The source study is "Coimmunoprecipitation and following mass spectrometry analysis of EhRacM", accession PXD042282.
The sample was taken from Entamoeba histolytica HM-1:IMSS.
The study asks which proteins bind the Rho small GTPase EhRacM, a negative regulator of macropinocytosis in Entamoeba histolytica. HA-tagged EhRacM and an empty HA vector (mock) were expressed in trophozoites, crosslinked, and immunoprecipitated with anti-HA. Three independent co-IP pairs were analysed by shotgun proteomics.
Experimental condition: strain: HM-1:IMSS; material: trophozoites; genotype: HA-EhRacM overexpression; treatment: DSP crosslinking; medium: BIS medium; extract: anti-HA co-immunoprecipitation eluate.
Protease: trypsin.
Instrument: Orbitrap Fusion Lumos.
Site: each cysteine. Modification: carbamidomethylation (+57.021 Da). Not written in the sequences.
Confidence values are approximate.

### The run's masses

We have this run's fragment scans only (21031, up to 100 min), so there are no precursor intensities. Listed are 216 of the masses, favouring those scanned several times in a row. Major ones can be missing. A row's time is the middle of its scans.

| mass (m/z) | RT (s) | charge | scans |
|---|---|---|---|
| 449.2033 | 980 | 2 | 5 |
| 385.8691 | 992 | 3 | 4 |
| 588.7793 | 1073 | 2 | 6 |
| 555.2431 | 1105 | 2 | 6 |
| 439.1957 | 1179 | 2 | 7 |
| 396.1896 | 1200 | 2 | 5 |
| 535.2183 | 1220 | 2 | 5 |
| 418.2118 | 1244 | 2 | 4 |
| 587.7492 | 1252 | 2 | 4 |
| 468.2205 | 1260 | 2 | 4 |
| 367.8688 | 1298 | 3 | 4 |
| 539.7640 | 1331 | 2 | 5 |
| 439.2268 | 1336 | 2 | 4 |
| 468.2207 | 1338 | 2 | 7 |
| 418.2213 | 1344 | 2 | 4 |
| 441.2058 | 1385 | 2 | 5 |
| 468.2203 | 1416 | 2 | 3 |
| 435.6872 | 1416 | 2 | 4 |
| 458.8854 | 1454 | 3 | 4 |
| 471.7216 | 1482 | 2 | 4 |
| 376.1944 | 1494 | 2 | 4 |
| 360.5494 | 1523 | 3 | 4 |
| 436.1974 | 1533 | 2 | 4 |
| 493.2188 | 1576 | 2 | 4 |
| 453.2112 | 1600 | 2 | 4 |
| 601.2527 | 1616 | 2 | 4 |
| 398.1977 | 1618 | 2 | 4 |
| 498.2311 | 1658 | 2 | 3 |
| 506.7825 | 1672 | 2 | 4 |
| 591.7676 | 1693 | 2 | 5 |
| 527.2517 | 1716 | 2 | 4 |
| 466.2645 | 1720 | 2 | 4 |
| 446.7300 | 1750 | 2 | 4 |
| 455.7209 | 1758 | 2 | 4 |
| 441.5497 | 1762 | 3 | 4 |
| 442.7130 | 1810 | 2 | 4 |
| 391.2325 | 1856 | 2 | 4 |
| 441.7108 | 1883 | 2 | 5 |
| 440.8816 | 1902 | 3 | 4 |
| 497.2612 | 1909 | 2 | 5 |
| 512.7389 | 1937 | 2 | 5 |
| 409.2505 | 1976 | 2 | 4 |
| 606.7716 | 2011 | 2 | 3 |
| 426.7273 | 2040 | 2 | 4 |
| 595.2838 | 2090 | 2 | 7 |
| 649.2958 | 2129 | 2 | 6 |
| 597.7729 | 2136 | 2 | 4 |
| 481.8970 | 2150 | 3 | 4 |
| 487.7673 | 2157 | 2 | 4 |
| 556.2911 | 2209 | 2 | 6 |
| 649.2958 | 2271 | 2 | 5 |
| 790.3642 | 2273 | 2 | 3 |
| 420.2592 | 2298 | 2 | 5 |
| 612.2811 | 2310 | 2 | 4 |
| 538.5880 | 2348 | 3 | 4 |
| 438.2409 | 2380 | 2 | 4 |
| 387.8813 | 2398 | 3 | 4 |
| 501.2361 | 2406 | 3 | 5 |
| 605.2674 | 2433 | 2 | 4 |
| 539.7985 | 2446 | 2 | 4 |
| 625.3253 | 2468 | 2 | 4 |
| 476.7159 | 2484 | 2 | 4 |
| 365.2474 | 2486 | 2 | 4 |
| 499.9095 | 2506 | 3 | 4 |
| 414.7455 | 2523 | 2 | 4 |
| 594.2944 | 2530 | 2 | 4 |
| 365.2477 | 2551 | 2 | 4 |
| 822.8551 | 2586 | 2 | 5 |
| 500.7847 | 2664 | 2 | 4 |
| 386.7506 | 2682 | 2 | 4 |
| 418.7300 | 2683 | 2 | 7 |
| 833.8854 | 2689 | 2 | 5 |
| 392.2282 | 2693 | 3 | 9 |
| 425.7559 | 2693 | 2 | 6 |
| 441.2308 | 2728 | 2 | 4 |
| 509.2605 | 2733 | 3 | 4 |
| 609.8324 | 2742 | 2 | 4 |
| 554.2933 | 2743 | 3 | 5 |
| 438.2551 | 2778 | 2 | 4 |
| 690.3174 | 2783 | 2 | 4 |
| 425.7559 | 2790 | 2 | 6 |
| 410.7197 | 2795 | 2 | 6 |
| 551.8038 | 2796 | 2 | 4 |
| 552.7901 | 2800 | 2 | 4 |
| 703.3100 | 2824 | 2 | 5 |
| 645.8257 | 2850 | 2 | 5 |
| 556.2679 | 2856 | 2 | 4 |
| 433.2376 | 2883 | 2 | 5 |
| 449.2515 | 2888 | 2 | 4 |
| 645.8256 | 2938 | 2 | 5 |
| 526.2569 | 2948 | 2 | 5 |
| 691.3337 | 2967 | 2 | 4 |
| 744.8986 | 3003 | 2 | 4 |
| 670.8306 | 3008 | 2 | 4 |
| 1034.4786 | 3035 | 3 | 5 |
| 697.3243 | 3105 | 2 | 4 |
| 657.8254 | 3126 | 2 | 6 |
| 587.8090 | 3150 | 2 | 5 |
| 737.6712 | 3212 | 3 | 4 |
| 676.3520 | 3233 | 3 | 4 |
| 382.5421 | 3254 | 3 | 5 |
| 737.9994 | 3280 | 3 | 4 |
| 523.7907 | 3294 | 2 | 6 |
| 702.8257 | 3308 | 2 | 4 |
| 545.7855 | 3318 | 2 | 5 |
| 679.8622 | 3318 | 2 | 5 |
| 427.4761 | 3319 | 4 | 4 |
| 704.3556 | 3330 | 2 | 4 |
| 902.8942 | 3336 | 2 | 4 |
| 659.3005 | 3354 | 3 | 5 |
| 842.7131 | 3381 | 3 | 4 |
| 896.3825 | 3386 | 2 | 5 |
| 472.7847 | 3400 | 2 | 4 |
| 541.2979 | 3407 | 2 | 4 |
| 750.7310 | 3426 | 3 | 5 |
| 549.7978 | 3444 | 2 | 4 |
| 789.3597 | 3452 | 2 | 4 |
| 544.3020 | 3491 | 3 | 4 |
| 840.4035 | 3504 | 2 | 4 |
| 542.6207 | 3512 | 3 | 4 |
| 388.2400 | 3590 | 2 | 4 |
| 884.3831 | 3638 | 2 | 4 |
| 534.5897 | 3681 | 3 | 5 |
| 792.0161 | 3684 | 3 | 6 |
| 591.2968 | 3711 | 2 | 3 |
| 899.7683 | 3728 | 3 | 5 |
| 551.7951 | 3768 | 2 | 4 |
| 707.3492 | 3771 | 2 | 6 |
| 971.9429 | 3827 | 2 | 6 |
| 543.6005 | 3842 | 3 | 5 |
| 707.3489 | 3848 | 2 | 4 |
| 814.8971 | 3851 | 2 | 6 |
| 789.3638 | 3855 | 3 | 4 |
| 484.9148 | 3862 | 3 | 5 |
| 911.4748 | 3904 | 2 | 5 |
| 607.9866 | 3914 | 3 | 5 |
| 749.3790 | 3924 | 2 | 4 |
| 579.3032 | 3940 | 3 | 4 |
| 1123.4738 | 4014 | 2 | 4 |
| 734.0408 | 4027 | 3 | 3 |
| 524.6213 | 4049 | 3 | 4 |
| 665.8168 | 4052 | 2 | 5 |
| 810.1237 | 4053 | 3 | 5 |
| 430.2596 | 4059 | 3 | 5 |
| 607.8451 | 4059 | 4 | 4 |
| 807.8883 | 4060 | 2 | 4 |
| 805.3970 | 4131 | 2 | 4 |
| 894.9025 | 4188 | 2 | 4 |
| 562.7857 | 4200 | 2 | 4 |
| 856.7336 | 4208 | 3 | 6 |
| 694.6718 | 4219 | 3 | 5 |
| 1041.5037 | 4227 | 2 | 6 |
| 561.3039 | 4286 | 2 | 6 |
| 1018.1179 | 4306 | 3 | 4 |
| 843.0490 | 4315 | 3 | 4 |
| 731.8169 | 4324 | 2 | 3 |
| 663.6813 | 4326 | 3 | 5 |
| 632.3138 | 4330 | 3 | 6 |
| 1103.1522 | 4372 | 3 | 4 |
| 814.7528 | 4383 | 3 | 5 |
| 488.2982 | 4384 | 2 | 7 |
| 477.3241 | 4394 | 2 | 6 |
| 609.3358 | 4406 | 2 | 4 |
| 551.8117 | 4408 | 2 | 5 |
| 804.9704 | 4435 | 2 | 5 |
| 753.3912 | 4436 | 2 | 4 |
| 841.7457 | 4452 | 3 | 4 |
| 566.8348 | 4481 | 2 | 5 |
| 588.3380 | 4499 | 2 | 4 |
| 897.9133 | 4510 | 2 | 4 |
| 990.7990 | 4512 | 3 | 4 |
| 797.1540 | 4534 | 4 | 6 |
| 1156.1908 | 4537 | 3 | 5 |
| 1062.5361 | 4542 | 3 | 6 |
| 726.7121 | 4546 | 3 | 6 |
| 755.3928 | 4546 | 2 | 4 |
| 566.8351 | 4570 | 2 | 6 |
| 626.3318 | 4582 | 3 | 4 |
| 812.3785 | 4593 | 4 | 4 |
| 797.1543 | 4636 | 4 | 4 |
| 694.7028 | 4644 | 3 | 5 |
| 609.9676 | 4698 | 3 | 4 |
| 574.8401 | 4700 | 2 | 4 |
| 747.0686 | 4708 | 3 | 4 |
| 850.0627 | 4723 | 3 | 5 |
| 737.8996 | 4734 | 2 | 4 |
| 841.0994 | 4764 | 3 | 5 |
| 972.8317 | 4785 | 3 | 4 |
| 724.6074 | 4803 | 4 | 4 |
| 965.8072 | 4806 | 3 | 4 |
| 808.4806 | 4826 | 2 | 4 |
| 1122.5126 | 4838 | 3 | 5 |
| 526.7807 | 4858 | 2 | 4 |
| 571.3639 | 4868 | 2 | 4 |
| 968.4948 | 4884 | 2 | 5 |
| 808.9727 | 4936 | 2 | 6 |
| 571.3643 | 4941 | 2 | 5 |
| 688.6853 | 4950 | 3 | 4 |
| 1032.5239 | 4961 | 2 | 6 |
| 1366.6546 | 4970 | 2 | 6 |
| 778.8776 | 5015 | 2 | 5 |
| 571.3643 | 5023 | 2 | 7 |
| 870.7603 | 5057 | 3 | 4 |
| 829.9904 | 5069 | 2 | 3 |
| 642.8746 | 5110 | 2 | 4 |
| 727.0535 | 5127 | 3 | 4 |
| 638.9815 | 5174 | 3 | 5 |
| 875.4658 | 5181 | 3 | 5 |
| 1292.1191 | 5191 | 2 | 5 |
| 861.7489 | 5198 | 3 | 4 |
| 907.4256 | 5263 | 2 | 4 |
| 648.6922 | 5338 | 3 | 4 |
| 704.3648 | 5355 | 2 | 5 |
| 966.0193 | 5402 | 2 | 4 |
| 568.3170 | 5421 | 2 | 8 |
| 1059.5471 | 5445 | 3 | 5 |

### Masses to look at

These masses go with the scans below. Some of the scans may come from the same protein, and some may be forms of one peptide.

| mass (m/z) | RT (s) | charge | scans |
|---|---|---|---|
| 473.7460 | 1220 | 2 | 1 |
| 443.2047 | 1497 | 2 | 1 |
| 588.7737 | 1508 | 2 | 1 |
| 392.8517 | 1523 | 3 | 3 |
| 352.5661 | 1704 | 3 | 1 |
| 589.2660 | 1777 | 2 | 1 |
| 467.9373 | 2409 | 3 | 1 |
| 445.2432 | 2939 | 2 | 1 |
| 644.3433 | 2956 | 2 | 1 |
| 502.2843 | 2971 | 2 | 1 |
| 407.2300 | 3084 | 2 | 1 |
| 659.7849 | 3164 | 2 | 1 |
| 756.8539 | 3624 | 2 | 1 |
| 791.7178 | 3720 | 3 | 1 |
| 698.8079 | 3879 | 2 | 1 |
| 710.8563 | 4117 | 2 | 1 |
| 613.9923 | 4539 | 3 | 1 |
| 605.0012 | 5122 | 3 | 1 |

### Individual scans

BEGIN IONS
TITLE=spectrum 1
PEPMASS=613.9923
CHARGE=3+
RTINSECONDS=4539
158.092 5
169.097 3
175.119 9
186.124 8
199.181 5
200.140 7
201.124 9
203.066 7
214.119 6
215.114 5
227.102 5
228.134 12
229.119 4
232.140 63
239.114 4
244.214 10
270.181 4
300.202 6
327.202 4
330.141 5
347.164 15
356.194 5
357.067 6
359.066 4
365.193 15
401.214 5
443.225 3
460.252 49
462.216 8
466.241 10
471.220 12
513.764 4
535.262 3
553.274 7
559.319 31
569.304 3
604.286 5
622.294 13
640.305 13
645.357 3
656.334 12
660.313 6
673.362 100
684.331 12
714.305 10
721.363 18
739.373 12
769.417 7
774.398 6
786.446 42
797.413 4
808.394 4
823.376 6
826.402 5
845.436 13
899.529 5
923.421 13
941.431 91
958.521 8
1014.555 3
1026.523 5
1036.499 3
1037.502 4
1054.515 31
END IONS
Peak assignments: 175.119 y1; 232.140 y2; 347.164 y3; 460.252 y4; 559.319 y5; 673.362 y6; 786.446 y7; 899.529 y8; 1014.555 y9; 228.134 b2; 365.193 b3; 466.241 b4; 553.274 b5; 640.305 b6; 739.373 b7; 826.402 b8; 941.431 b9; 471.220 b9^2; 1054.515 b10; 158.092 y1-NH3; 215.114 y2-NH3; 330.141 y3-NH3; 443.225 y4-NH3; 656.334 y6-NH3; 769.417 y7-NH3; 535.262 b5-H2O; 622.294 b6-H2O; 721.363 b7-H2O; 808.394 b8-H2O; 923.421 b9-H2O; 462.216 b9-H2O^2; 1036.499 b10-H2O; 200.140 a2; 1026.523 a10; 186.124 internal-NV-CO; 201.124 internal-DI-CO; 203.066 internal-SD; 214.119 internal-NV; 229.119 internal-DI; 239.114 internal-HT; 327.202 internal-INV; 1037.502 b10-H2O+i
Shortlist:
#1 NIHTSSVSDIINVLDGR (very strong)

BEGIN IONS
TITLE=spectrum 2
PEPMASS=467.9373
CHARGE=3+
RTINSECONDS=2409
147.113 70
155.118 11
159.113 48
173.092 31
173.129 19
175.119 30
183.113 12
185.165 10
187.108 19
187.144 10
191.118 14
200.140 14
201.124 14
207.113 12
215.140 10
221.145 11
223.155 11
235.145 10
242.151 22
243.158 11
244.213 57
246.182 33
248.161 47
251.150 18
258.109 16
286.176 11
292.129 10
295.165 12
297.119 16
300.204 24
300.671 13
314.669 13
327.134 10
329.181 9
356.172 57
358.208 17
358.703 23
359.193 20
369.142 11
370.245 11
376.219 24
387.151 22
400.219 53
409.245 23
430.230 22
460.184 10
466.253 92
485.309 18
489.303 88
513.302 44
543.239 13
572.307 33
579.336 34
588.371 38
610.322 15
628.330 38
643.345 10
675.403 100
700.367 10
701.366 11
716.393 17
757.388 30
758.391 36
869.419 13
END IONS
Peak assignments: 147.113 y1; 248.161 y2; 376.219 y3; 489.303 y4; 588.371 y5; 675.403 y6; 370.245 b3; 628.330 b5; 314.669 b5^2; 358.208 y3-H2O; 359.193 y3-NH3; 286.176 y5-NH3^2; 610.322 b5-H2O; 369.142 internal-QEE-H2O; 387.151 internal-QEE
Shortlist:
#1 LKQEEVSVLQTK (very strong)
Likely also present: KAEAIEGGAYYVK (3+, m/z 466.91): 200.140 b2; 246.182 y2; 329.181 b3; 400.219 b4; 409.245 y3; 513.302 b5; 572.307 y4; 643.345 y5; 700.367 y6; 757.388 y7

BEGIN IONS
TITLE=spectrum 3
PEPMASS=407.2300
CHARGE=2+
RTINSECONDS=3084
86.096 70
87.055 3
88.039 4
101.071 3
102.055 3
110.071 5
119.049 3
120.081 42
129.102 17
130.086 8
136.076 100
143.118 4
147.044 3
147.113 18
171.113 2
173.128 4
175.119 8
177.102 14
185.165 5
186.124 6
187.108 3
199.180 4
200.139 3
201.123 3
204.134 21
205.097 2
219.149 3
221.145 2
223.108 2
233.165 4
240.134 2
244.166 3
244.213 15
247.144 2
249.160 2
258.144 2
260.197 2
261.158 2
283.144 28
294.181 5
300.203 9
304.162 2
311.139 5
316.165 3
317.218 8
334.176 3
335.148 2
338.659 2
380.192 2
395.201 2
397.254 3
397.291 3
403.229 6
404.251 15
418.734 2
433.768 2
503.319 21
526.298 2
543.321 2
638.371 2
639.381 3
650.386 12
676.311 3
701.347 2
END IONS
Peak assignments: 147.113 y1; 204.134 y2; 317.218 y3; 404.251 y4; 503.319 y5; 650.386 y6; 311.139 b2; 129.102 y1-H2O; 130.086 y1-NH3; 186.124 y2-H2O; 187.108 y2-NH3; 283.144 a2; 143.118 internal-IG-CO; 171.113 internal-IG; 173.128 internal-SI-CO; 201.123 internal-SI; 219.149 internal-FV-CO; 240.134 internal-SIG-H2O; 247.144 internal-FV; 258.144 internal-SIG; 316.165 internal-FVS-H2O; 334.176 internal-FVS; 86.096 imm(L/I); 120.081 imm(F); 136.076 imm(Y)
Shortlist:
#1 YFVSIGK (very strong)

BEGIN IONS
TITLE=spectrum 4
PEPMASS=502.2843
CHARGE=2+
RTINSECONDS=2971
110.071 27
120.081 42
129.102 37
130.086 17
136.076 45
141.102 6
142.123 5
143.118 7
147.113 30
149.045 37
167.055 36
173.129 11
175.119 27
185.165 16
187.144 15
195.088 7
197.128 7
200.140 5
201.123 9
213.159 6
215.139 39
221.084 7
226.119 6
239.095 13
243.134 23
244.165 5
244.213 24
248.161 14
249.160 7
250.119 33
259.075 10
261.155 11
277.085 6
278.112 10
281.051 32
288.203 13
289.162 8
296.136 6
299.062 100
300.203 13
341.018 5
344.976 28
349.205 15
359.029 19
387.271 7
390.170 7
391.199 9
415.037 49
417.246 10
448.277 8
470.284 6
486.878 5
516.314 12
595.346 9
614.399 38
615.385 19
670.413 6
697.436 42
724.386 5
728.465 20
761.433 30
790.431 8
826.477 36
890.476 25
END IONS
Peak assignments: 175.119 y1; 288.203 y2; 387.271 y3; 614.399 y5; 761.433 y6; 890.476 y7; 243.134 b2; 390.170 b3; 697.436 y6-CH4SO; 826.477 y7-CH4SO; 215.139 a2; 470.284 precursor-CH4SO^2
Shortlist:
#1 IEM[Oxidation]INVIR (very strong)

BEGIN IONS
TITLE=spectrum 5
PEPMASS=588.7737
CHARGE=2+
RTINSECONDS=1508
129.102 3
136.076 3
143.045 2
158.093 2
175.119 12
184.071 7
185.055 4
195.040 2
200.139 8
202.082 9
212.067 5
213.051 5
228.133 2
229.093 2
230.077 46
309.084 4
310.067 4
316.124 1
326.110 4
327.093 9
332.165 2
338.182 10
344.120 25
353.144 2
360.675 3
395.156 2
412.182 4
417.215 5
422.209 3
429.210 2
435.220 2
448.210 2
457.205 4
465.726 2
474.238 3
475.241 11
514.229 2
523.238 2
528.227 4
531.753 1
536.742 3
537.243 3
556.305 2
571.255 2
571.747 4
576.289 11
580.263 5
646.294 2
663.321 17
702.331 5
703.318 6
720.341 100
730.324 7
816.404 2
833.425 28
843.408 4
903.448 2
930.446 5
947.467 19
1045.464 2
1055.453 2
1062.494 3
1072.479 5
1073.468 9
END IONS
Peak assignments: 175.119 y1; 338.182 y2; 475.241 y3; 576.289 y4; 663.321 y5; 332.165 y5^2; 720.341 y6; 360.675 y6^2; 833.425 y7; 417.215 y7^2; 947.467 y8; 474.238 y8^2; 1062.494 y9; 531.753 y9^2; 230.077 b2; 344.120 b3; 457.205 b4; 514.229 b5; 158.093 y1-NH3; 646.294 y5-NH3; 702.331 y6-H2O; 703.318 y6-NH3; 816.404 y7-NH3; 930.446 y8-NH3; 465.726 y8-NH3^2; 1045.464 y9-NH3; 523.238 y9-NH3^2; 212.067 b2-H2O; 213.051 b2-NH3; 326.110 b3-H2O; 327.093 b3-NH3; 202.082 a2; 316.124 a3; 429.210 a4; 580.263 precursor-NH3^2; 200.139 internal-NL-CO; 228.133 internal-NL; 136.076 imm(Y)
Shortlist:
#1 NDNLGSTHYR (very strong)

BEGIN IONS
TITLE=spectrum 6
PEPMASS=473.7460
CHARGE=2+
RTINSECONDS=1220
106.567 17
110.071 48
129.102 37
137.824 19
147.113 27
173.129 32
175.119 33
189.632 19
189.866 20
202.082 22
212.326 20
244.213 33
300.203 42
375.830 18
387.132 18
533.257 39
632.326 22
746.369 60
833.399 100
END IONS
Peak assignments: 147.113 y1; 533.257 y4; 632.326 y5; 746.369 y6; 833.399 y7; 129.102 y1-H2O; 173.129 a2; 202.082 internal-SN
Shortlist:
#1 LSNVEQEK (very strong)

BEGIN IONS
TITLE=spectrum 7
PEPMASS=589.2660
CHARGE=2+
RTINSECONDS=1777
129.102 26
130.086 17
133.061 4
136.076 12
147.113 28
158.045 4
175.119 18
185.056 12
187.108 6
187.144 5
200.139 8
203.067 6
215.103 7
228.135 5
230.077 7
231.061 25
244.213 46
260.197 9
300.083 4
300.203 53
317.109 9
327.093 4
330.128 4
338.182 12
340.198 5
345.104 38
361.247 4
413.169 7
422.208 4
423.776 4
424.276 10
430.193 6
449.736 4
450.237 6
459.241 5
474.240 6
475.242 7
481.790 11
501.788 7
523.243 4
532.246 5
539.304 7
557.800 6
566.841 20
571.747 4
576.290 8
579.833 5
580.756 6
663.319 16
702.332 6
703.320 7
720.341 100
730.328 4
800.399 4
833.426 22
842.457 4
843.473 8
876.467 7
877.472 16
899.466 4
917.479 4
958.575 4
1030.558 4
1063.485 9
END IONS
Compared with scan 5, this peptide measures about 0.98 Da heavier. Recurring here: that scan's y1, y2, y3, y4, y5, y6, y7 and y8^2. Shifted by that mass: that scan's b2 to 231.061, b3 to 345.104.
Peak assignments: 175.119 y1; 338.182 y2; 475.242 y3; 576.290 y4; 663.319 y5; 720.341 y6; 833.426 y7; 474.240 y8^2; 231.061 b2; 345.104 b3; 702.332 y6-H2O; 703.320 y6-NH3; 523.243 y9-NH3^2; 327.093 b3-H2O; 203.067 a2; 317.109 a3; 580.756 precursor-NH3^2; 200.139 internal-NL-CO; 228.135 internal-NL; 230.077 internal-DN; 136.076 imm(Y)
Shortlist:
#1 N[Deamidated]DNLGSTHYR (moderate)
#2 NDN[Deamidated]LGSTHYR (very weak)

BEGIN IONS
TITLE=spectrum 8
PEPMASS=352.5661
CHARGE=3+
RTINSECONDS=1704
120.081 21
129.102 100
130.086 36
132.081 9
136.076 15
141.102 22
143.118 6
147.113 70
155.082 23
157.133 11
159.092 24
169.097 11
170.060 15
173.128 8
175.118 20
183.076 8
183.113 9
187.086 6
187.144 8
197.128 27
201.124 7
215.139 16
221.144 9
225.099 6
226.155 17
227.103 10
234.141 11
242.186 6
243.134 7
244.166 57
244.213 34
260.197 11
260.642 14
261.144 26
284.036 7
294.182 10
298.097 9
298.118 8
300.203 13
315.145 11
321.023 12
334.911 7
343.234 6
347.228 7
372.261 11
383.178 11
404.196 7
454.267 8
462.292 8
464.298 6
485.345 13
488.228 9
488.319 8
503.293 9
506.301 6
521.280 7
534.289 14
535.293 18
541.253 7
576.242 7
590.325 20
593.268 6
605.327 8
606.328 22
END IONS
Peak assignments: 147.113 y1; 244.166 y2; 372.261 y3; 485.345 y4; 343.234 y6^2; 464.298 y8^2; 242.186 b2; 129.102 y1-H2O; 130.086 y1-NH3; 226.155 y2-H2O; 454.267 b4-H2O
Shortlist:
#1 KLETVLKPK (very strong)

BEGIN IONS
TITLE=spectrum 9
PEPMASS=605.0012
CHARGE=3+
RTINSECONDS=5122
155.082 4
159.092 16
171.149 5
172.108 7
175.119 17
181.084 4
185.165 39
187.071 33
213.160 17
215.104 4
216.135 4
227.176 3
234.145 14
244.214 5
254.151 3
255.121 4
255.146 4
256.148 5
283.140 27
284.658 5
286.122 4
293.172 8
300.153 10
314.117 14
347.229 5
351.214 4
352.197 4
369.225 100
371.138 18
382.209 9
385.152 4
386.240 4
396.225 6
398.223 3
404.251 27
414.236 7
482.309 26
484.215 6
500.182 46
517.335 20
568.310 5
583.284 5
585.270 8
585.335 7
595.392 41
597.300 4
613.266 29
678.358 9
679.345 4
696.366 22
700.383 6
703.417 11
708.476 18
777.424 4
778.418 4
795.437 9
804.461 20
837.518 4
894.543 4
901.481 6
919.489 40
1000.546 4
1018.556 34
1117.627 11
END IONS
Peak assignments: 234.145 y2; 347.229 y3; 404.251 y4; 517.335 y5; 703.417 y6; 804.461 y7; 919.489 y8; 1018.556 y9; 1117.627 y10; 700.383 y13^2; 213.160 b2; 414.236 b5; 568.310 b7; 696.366 b8; 795.437 b9; 216.135 y2-H2O; 386.240 y4-H2O; 901.481 y8-H2O; 1000.546 y9-H2O; 396.225 b5-H2O; 678.358 b8-H2O; 679.345 b8-NH3; 777.424 b9-H2O; 185.165 a2; 155.082 internal-PG; 215.104 internal-VD; 283.140 internal-PGQ; 382.209 internal-PGQV; 159.092 imm(W)
Shortlist:
#1 VLGGSPGQVVDTWLGLSK (very strong)

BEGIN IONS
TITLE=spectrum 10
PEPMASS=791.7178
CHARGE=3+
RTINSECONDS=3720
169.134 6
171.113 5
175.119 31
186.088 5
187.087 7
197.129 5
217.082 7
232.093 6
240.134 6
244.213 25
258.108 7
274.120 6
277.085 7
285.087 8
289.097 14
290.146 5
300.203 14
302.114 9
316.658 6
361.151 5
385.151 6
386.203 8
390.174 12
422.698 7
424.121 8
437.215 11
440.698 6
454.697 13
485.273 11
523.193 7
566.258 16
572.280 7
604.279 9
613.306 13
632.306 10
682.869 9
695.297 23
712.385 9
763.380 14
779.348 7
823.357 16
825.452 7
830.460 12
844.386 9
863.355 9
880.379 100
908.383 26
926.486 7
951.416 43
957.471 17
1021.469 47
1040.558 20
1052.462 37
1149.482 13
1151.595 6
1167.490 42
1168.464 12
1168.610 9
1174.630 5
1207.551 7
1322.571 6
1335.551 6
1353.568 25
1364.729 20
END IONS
Peak assignments: 613.306 y6; 712.385 y7; 825.452 y8; 1040.558 y10; 1168.610 y11; 1364.729 y13; 682.869 y13^2; 289.097 b3; 523.193 b5; 1021.469 b19^2; 1151.595 y11-NH3
Shortlist:
#1 AGCYAVSWNPVQSQIVSGHANK (strong)

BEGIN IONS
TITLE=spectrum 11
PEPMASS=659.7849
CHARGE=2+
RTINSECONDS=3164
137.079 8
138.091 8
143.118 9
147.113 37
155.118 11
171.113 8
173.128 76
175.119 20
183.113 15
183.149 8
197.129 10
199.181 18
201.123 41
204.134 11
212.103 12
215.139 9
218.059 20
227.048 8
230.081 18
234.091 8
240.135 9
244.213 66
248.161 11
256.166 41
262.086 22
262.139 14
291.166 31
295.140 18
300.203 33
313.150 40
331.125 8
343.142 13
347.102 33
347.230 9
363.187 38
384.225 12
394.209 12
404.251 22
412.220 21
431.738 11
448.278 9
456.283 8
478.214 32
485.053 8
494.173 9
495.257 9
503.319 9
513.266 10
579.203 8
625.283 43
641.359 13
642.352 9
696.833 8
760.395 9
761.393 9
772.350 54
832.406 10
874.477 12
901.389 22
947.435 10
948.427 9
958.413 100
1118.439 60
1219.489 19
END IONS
Peak assignments: 147.113 y1; 262.139 y2; 363.187 y3; 478.214 y4; 625.283 y5; 772.350 y6; 901.389 y7; 958.413 y8; 1118.439 y9; 1219.489 y10; 201.123 b2; 183.113 b2-H2O; 343.142 b3-H2O; 173.128 a2; 218.059 internal-CG; 234.091 internal-TC-CO; 262.086 internal-TC; 347.102 internal-CGE; 494.173 internal-CGEF
Shortlist:
#1 VTCGEFFDTDK (very strong)

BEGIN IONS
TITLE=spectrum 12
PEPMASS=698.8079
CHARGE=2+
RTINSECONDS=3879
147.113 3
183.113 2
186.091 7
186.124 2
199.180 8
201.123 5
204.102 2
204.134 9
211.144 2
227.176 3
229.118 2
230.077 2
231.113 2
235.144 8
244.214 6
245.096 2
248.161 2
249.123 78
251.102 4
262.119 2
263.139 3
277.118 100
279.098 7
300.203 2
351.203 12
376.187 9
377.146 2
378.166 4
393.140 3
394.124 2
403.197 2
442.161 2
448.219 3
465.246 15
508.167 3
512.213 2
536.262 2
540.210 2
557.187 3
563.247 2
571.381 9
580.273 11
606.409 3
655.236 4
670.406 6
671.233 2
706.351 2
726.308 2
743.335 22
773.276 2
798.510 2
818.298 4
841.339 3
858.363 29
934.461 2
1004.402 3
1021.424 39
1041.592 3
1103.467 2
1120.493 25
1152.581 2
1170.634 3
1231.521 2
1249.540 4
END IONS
Peak assignments: 147.113 y1; 204.134 y2; 351.203 y3; 465.246 y4; 580.273 y5; 743.335 y6; 858.363 y7; 1021.424 y8; 1120.493 y9; 1249.540 y10; 277.118 b2; 376.187 b3; 186.124 y2-H2O; 448.219 y4-NH3; 563.247 y5-NH3; 726.308 y6-NH3; 841.339 y7-NH3; 1004.402 y8-NH3; 1103.467 y9-NH3; 1231.521 y10-H2O; 249.123 a2; 201.123 internal-EV-CO; 229.118 internal-EV; 230.077 internal-DN; 235.144 internal-VY-CO; 251.102 internal-YD-CO; 262.119 internal-NF; 263.139 internal-VY; 279.098 internal-YD; 377.146 internal-DNF; 378.166 internal-VYD; 393.140 internal-YDN; 394.124 internal-DYD; 442.161 internal-YDY; 508.167 internal-DYDN; 540.210 internal-YDNF; 557.187 internal-YDYD
Shortlist:
#1 FEVYDYDNFGK (very strong)
Likely also present: ILENENIPLITK (2+, m/z 698.91): 227.176 b2; 248.161 y2; 571.381 y5; 798.510 y7; 1041.592 y9; 1170.634 y10

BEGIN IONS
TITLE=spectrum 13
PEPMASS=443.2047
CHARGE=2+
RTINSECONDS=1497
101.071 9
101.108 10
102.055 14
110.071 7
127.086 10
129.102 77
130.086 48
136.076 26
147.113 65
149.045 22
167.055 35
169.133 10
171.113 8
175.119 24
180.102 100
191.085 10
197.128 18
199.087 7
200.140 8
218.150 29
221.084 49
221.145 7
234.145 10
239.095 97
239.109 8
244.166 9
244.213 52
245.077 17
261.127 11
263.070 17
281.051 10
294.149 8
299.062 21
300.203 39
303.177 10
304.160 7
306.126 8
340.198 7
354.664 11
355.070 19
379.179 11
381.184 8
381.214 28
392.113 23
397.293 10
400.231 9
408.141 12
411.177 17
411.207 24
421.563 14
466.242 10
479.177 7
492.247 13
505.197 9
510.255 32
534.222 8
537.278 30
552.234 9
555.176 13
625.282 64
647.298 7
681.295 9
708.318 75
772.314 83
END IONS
Peak assignments: 147.113 y1; 218.150 y2; 381.214 y3; 510.255 y4; 625.282 y5; 772.314 y6; 261.127 b2; 505.197 b4; 129.102 y1-H2O; 130.086 y1-NH3; 200.140 y2-H2O; 492.247 y4-H2O; 708.318 y6-CH4SO; 197.128 b2-CH4SO; 411.207 precursor-CH4SO^2; 392.113 internal-M[Oxidation]DE; 408.141 internal-DEY; 479.177 internal-DEYA; 555.176 internal-M[Oxidation]DEY; 101.108 imm(K); 102.055 imm(E); 136.076 imm(Y)
Shortlist:
#1 IM[Oxidation]DEYAK (very strong)

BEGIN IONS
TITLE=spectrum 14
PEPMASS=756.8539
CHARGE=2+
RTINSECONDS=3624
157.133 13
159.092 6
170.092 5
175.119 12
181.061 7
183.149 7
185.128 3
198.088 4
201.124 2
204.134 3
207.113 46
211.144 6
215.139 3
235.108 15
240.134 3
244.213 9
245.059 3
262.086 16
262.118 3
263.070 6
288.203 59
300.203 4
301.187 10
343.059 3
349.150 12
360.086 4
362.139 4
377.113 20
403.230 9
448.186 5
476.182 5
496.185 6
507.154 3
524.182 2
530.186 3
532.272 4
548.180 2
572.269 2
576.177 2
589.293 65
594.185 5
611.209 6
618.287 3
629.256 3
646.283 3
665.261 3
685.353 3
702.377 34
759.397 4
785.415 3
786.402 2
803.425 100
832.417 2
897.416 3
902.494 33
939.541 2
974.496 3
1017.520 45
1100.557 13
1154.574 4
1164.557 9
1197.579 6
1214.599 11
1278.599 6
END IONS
Peak assignments: 175.119 y1; 288.203 y2; 403.230 y3; 532.272 y4; 589.293 y5; 702.377 y6; 803.425 y7; 902.494 y8; 1017.520 y9; 1164.557 y10; 1278.599 y11; 235.108 b2; 349.150 b3; 496.185 b4; 611.209 b5; 572.269 y5-NH3; 685.353 y6-NH3; 785.415 y7-H2O; 786.402 y7-NH3; 1100.557 y10-CH4SO; 1214.599 y11-CH4SO; 594.185 b5-NH3; 646.283 b6-CH4SO; 207.113 a2; 201.124 internal-VT; 215.139 internal-TI; 262.086 internal-NM[Oxidation]; 262.118 internal-FN; 263.070 internal-M[Oxidation]D; 362.139 internal-M[Oxidation]DV; 377.113 internal-NM[Oxidation]D; 476.182 internal-NM[Oxidation]DV; 524.182 internal-FNM[Oxidation]D
Shortlist:
#1 SFNM[Oxidation]DVTIGEDLR (very strong)

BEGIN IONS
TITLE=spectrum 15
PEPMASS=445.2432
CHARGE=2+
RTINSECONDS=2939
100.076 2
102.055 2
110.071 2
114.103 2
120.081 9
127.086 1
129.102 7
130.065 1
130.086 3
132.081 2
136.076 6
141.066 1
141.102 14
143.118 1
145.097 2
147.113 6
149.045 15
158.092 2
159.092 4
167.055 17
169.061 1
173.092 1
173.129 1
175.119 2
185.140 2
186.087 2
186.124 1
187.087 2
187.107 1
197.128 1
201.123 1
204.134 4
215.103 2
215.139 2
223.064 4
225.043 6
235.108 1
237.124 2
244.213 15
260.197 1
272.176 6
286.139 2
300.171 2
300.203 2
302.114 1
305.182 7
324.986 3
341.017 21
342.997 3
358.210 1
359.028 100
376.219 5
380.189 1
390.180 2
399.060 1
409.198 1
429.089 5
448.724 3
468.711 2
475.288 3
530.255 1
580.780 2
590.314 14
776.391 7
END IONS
Peak assignments: 147.113 y1; 204.134 y2; 305.182 y3; 376.219 y4; 475.288 y5; 590.314 y6; 776.391 y7; 300.171 b2; 129.102 y1-H2O; 130.086 y1-NH3; 186.124 y2-H2O; 187.107 y2-NH3; 358.210 y4-H2O; 380.189 y7-NH3^2; 272.176 a2; 159.092 imm(W)
Shortlist:
#1 LWDVATGK (very strong)

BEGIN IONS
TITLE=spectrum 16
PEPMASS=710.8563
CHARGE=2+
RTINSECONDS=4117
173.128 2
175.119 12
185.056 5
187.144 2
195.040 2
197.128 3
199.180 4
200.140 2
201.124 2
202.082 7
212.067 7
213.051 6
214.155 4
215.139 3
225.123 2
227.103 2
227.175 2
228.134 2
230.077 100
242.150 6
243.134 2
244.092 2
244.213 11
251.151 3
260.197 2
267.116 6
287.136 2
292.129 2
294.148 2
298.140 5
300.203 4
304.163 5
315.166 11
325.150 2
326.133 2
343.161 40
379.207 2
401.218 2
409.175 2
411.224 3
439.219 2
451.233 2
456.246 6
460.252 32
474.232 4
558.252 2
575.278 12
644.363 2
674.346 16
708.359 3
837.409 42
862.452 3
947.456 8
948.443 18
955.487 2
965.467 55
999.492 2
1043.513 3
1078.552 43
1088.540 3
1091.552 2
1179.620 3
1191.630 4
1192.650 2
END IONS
Peak assignments: 175.119 y1; 304.163 y2; 460.252 y4; 575.278 y5; 674.346 y6; 837.409 y7; 965.467 y8; 1078.552 y9; 1191.630 y10; 230.077 b2; 343.161 b3; 456.246 b4; 287.136 y2-NH3; 558.252 y5-NH3; 947.456 y8-H2O; 948.443 y8-NH3; 474.232 y8-H2O^2; 212.067 b2-H2O; 213.051 b2-NH3; 325.150 b3-H2O; 326.133 b3-NH3; 439.219 b4-NH3; 202.082 a2; 315.166 a3; 199.180 internal-II-CO; 200.140 internal-NI-CO; 214.155 internal-IQ-CO; 227.175 internal-II; 228.134 internal-NI; 242.150 internal-IQ; 292.129 internal-QY
Shortlist:
#1 DNIIQYVDGVER (very strong)

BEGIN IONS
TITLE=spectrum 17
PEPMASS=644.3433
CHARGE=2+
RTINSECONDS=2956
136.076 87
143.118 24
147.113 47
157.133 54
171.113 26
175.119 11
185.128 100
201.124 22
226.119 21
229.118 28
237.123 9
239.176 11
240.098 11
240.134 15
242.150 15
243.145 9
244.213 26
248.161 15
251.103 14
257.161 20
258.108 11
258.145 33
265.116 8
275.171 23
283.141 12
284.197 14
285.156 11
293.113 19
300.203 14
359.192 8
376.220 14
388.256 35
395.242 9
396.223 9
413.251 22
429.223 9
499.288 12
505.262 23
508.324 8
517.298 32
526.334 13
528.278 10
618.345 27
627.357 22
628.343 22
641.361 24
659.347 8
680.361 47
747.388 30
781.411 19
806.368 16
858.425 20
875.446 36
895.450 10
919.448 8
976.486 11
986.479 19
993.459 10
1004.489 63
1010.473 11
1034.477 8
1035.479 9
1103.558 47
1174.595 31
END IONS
Peak assignments: 147.113 y1; 248.161 y2; 376.220 y3; 505.262 y4; 618.345 y5; 747.388 y6; 875.446 y7; 1004.489 y8; 1103.558 y9; 1174.595 y10; 185.128 b2; 284.197 b3; 359.192 y3-NH3; 858.425 y7-NH3; 429.223 y7-H2O^2; 986.479 y8-H2O; 157.133 a2; 201.124 internal-VE-CO; 229.118 internal-VE; 240.098 internal-EQ-H2O; 258.108 internal-EQ
Shortlist:
#1 IAVEQELEQTK (very strong)
Likely also present: LGNKLDYDDNTYELQK (3+, m/z 643.65): 171.113 b2; 275.171 y2; 285.156 b3; 388.256 y3; 413.251 b4; 517.298 y4; 526.334 b5; 641.361 b6; 680.361 y5; 781.411 y6; 895.450 y7; 919.448 b8; 1010.473 y8; 1034.477 b9

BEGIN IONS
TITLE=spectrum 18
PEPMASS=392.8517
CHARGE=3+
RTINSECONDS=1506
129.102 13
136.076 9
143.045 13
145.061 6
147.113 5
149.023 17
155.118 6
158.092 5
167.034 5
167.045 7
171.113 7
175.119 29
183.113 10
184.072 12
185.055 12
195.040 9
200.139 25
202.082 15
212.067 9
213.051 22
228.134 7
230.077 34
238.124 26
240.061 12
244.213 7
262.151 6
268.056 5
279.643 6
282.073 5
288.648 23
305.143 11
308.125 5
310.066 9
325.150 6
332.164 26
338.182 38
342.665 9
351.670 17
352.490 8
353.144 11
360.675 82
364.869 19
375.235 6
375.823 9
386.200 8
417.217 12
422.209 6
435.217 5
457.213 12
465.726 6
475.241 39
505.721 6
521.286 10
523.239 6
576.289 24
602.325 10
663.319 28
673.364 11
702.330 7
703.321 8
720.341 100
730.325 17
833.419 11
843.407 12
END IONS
The same neutral mass as scan 5, at another charge and at about the same time. The peaks in common include scan 5's y3, y4, y5, y5^2, y6, y6^2, y7 and y7^2.
Peak assignments: 175.119 y1; 338.182 y2; 475.241 y3; 238.124 y3^2; 576.289 y4; 288.648 y4^2; 663.319 y5; 332.164 y5^2; 720.341 y6; 360.675 y6^2; 833.419 y7; 417.217 y7^2; 230.077 b2; 158.092 y1-NH3; 279.643 y4-H2O^2; 702.330 y6-H2O; 703.321 y6-NH3; 351.670 y6-H2O^2; 465.726 y8-NH3^2; 523.239 y9-NH3^2; 212.067 b2-H2O; 213.051 b2-NH3; 202.082 a2; 145.061 internal-GS; 171.113 internal-LG; 200.139 internal-NL-CO; 228.134 internal-NL; 136.076 imm(Y)
Shortlist:
#1 NDNLGSTHYR (very strong)

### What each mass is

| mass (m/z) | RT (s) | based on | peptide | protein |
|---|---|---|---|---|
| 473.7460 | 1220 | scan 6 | LSNVEQEK | WD domain containing protein (C4M4P7) |
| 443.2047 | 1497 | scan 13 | IM[Oxidation]DEYAK | WD domain containing protein (C4M4P7) |
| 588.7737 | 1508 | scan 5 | NDNLGSTHYR | C2 domain containing protein (C4M344) |
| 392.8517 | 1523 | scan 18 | NDNLGSTHYR | C2 domain containing protein (C4M344) |
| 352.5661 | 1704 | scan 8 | KLETVLKPK | WD domain containing protein (C4M4P7) |
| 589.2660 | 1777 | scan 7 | N[Deamidated]DNLGSTHYR (site uncertain) | C2 domain containing protein (C4M344) |
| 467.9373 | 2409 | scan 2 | LKQEEVSVLQTK | WD domain containing protein (C4M4P7) |
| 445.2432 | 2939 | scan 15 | LWDVATGK | WD domain containing protein (C4M4P7) |
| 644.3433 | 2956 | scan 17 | IAVEQELEQTK | WD domain containing protein (C4M4P7) |
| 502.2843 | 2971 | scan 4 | IEM[Oxidation]INVIR | WD domain containing protein (C4M4P7) |
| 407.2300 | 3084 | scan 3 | YFVSIGK | WD domain containing protein (C4M4P7) |
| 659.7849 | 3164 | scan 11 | VTCGEFFDTDK | WD domain containing protein (C4M4P7) |
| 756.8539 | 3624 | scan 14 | SFNM[Oxidation]DVTIGEDLR | C2 domain containing protein (C4M344) |
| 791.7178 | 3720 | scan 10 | AGCYAVSWNPVQSQIVSGHANK | WD domain containing protein (C4M4P7) |
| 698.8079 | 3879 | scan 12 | FEVYDYDNFGK | C2 domain containing protein (C4M344) |
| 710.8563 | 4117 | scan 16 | DNIIQYVDGVER | WD domain containing protein (C4M4P7) |
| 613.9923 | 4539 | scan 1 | NIHTSSVSDIINVLDGR | WD domain containing protein (C4M4P7) |
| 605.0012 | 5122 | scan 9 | VLGGSPGQVVDTWLGLSK | C2 domain containing protein (C4M344) |

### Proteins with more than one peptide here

- Scans 1, 2, 3, 4, 6, 8, 10, 11, 13, 15, 16 and 17: 12 peptides of WD domain containing protein (EHI_168370, C4M4P7). These scans cover residues 74-92, 97-108, 120-127, 154-160, 255-262, 316-326, 393-428, 474-482 and 489-510 of its 516 residues.
- Scans 5, 7, 9, 12, 14 and 18: 4 peptides of C2 domain containing protein (EHI_059860, C4M344). These scans cover residues 53-104 of its 208 residues.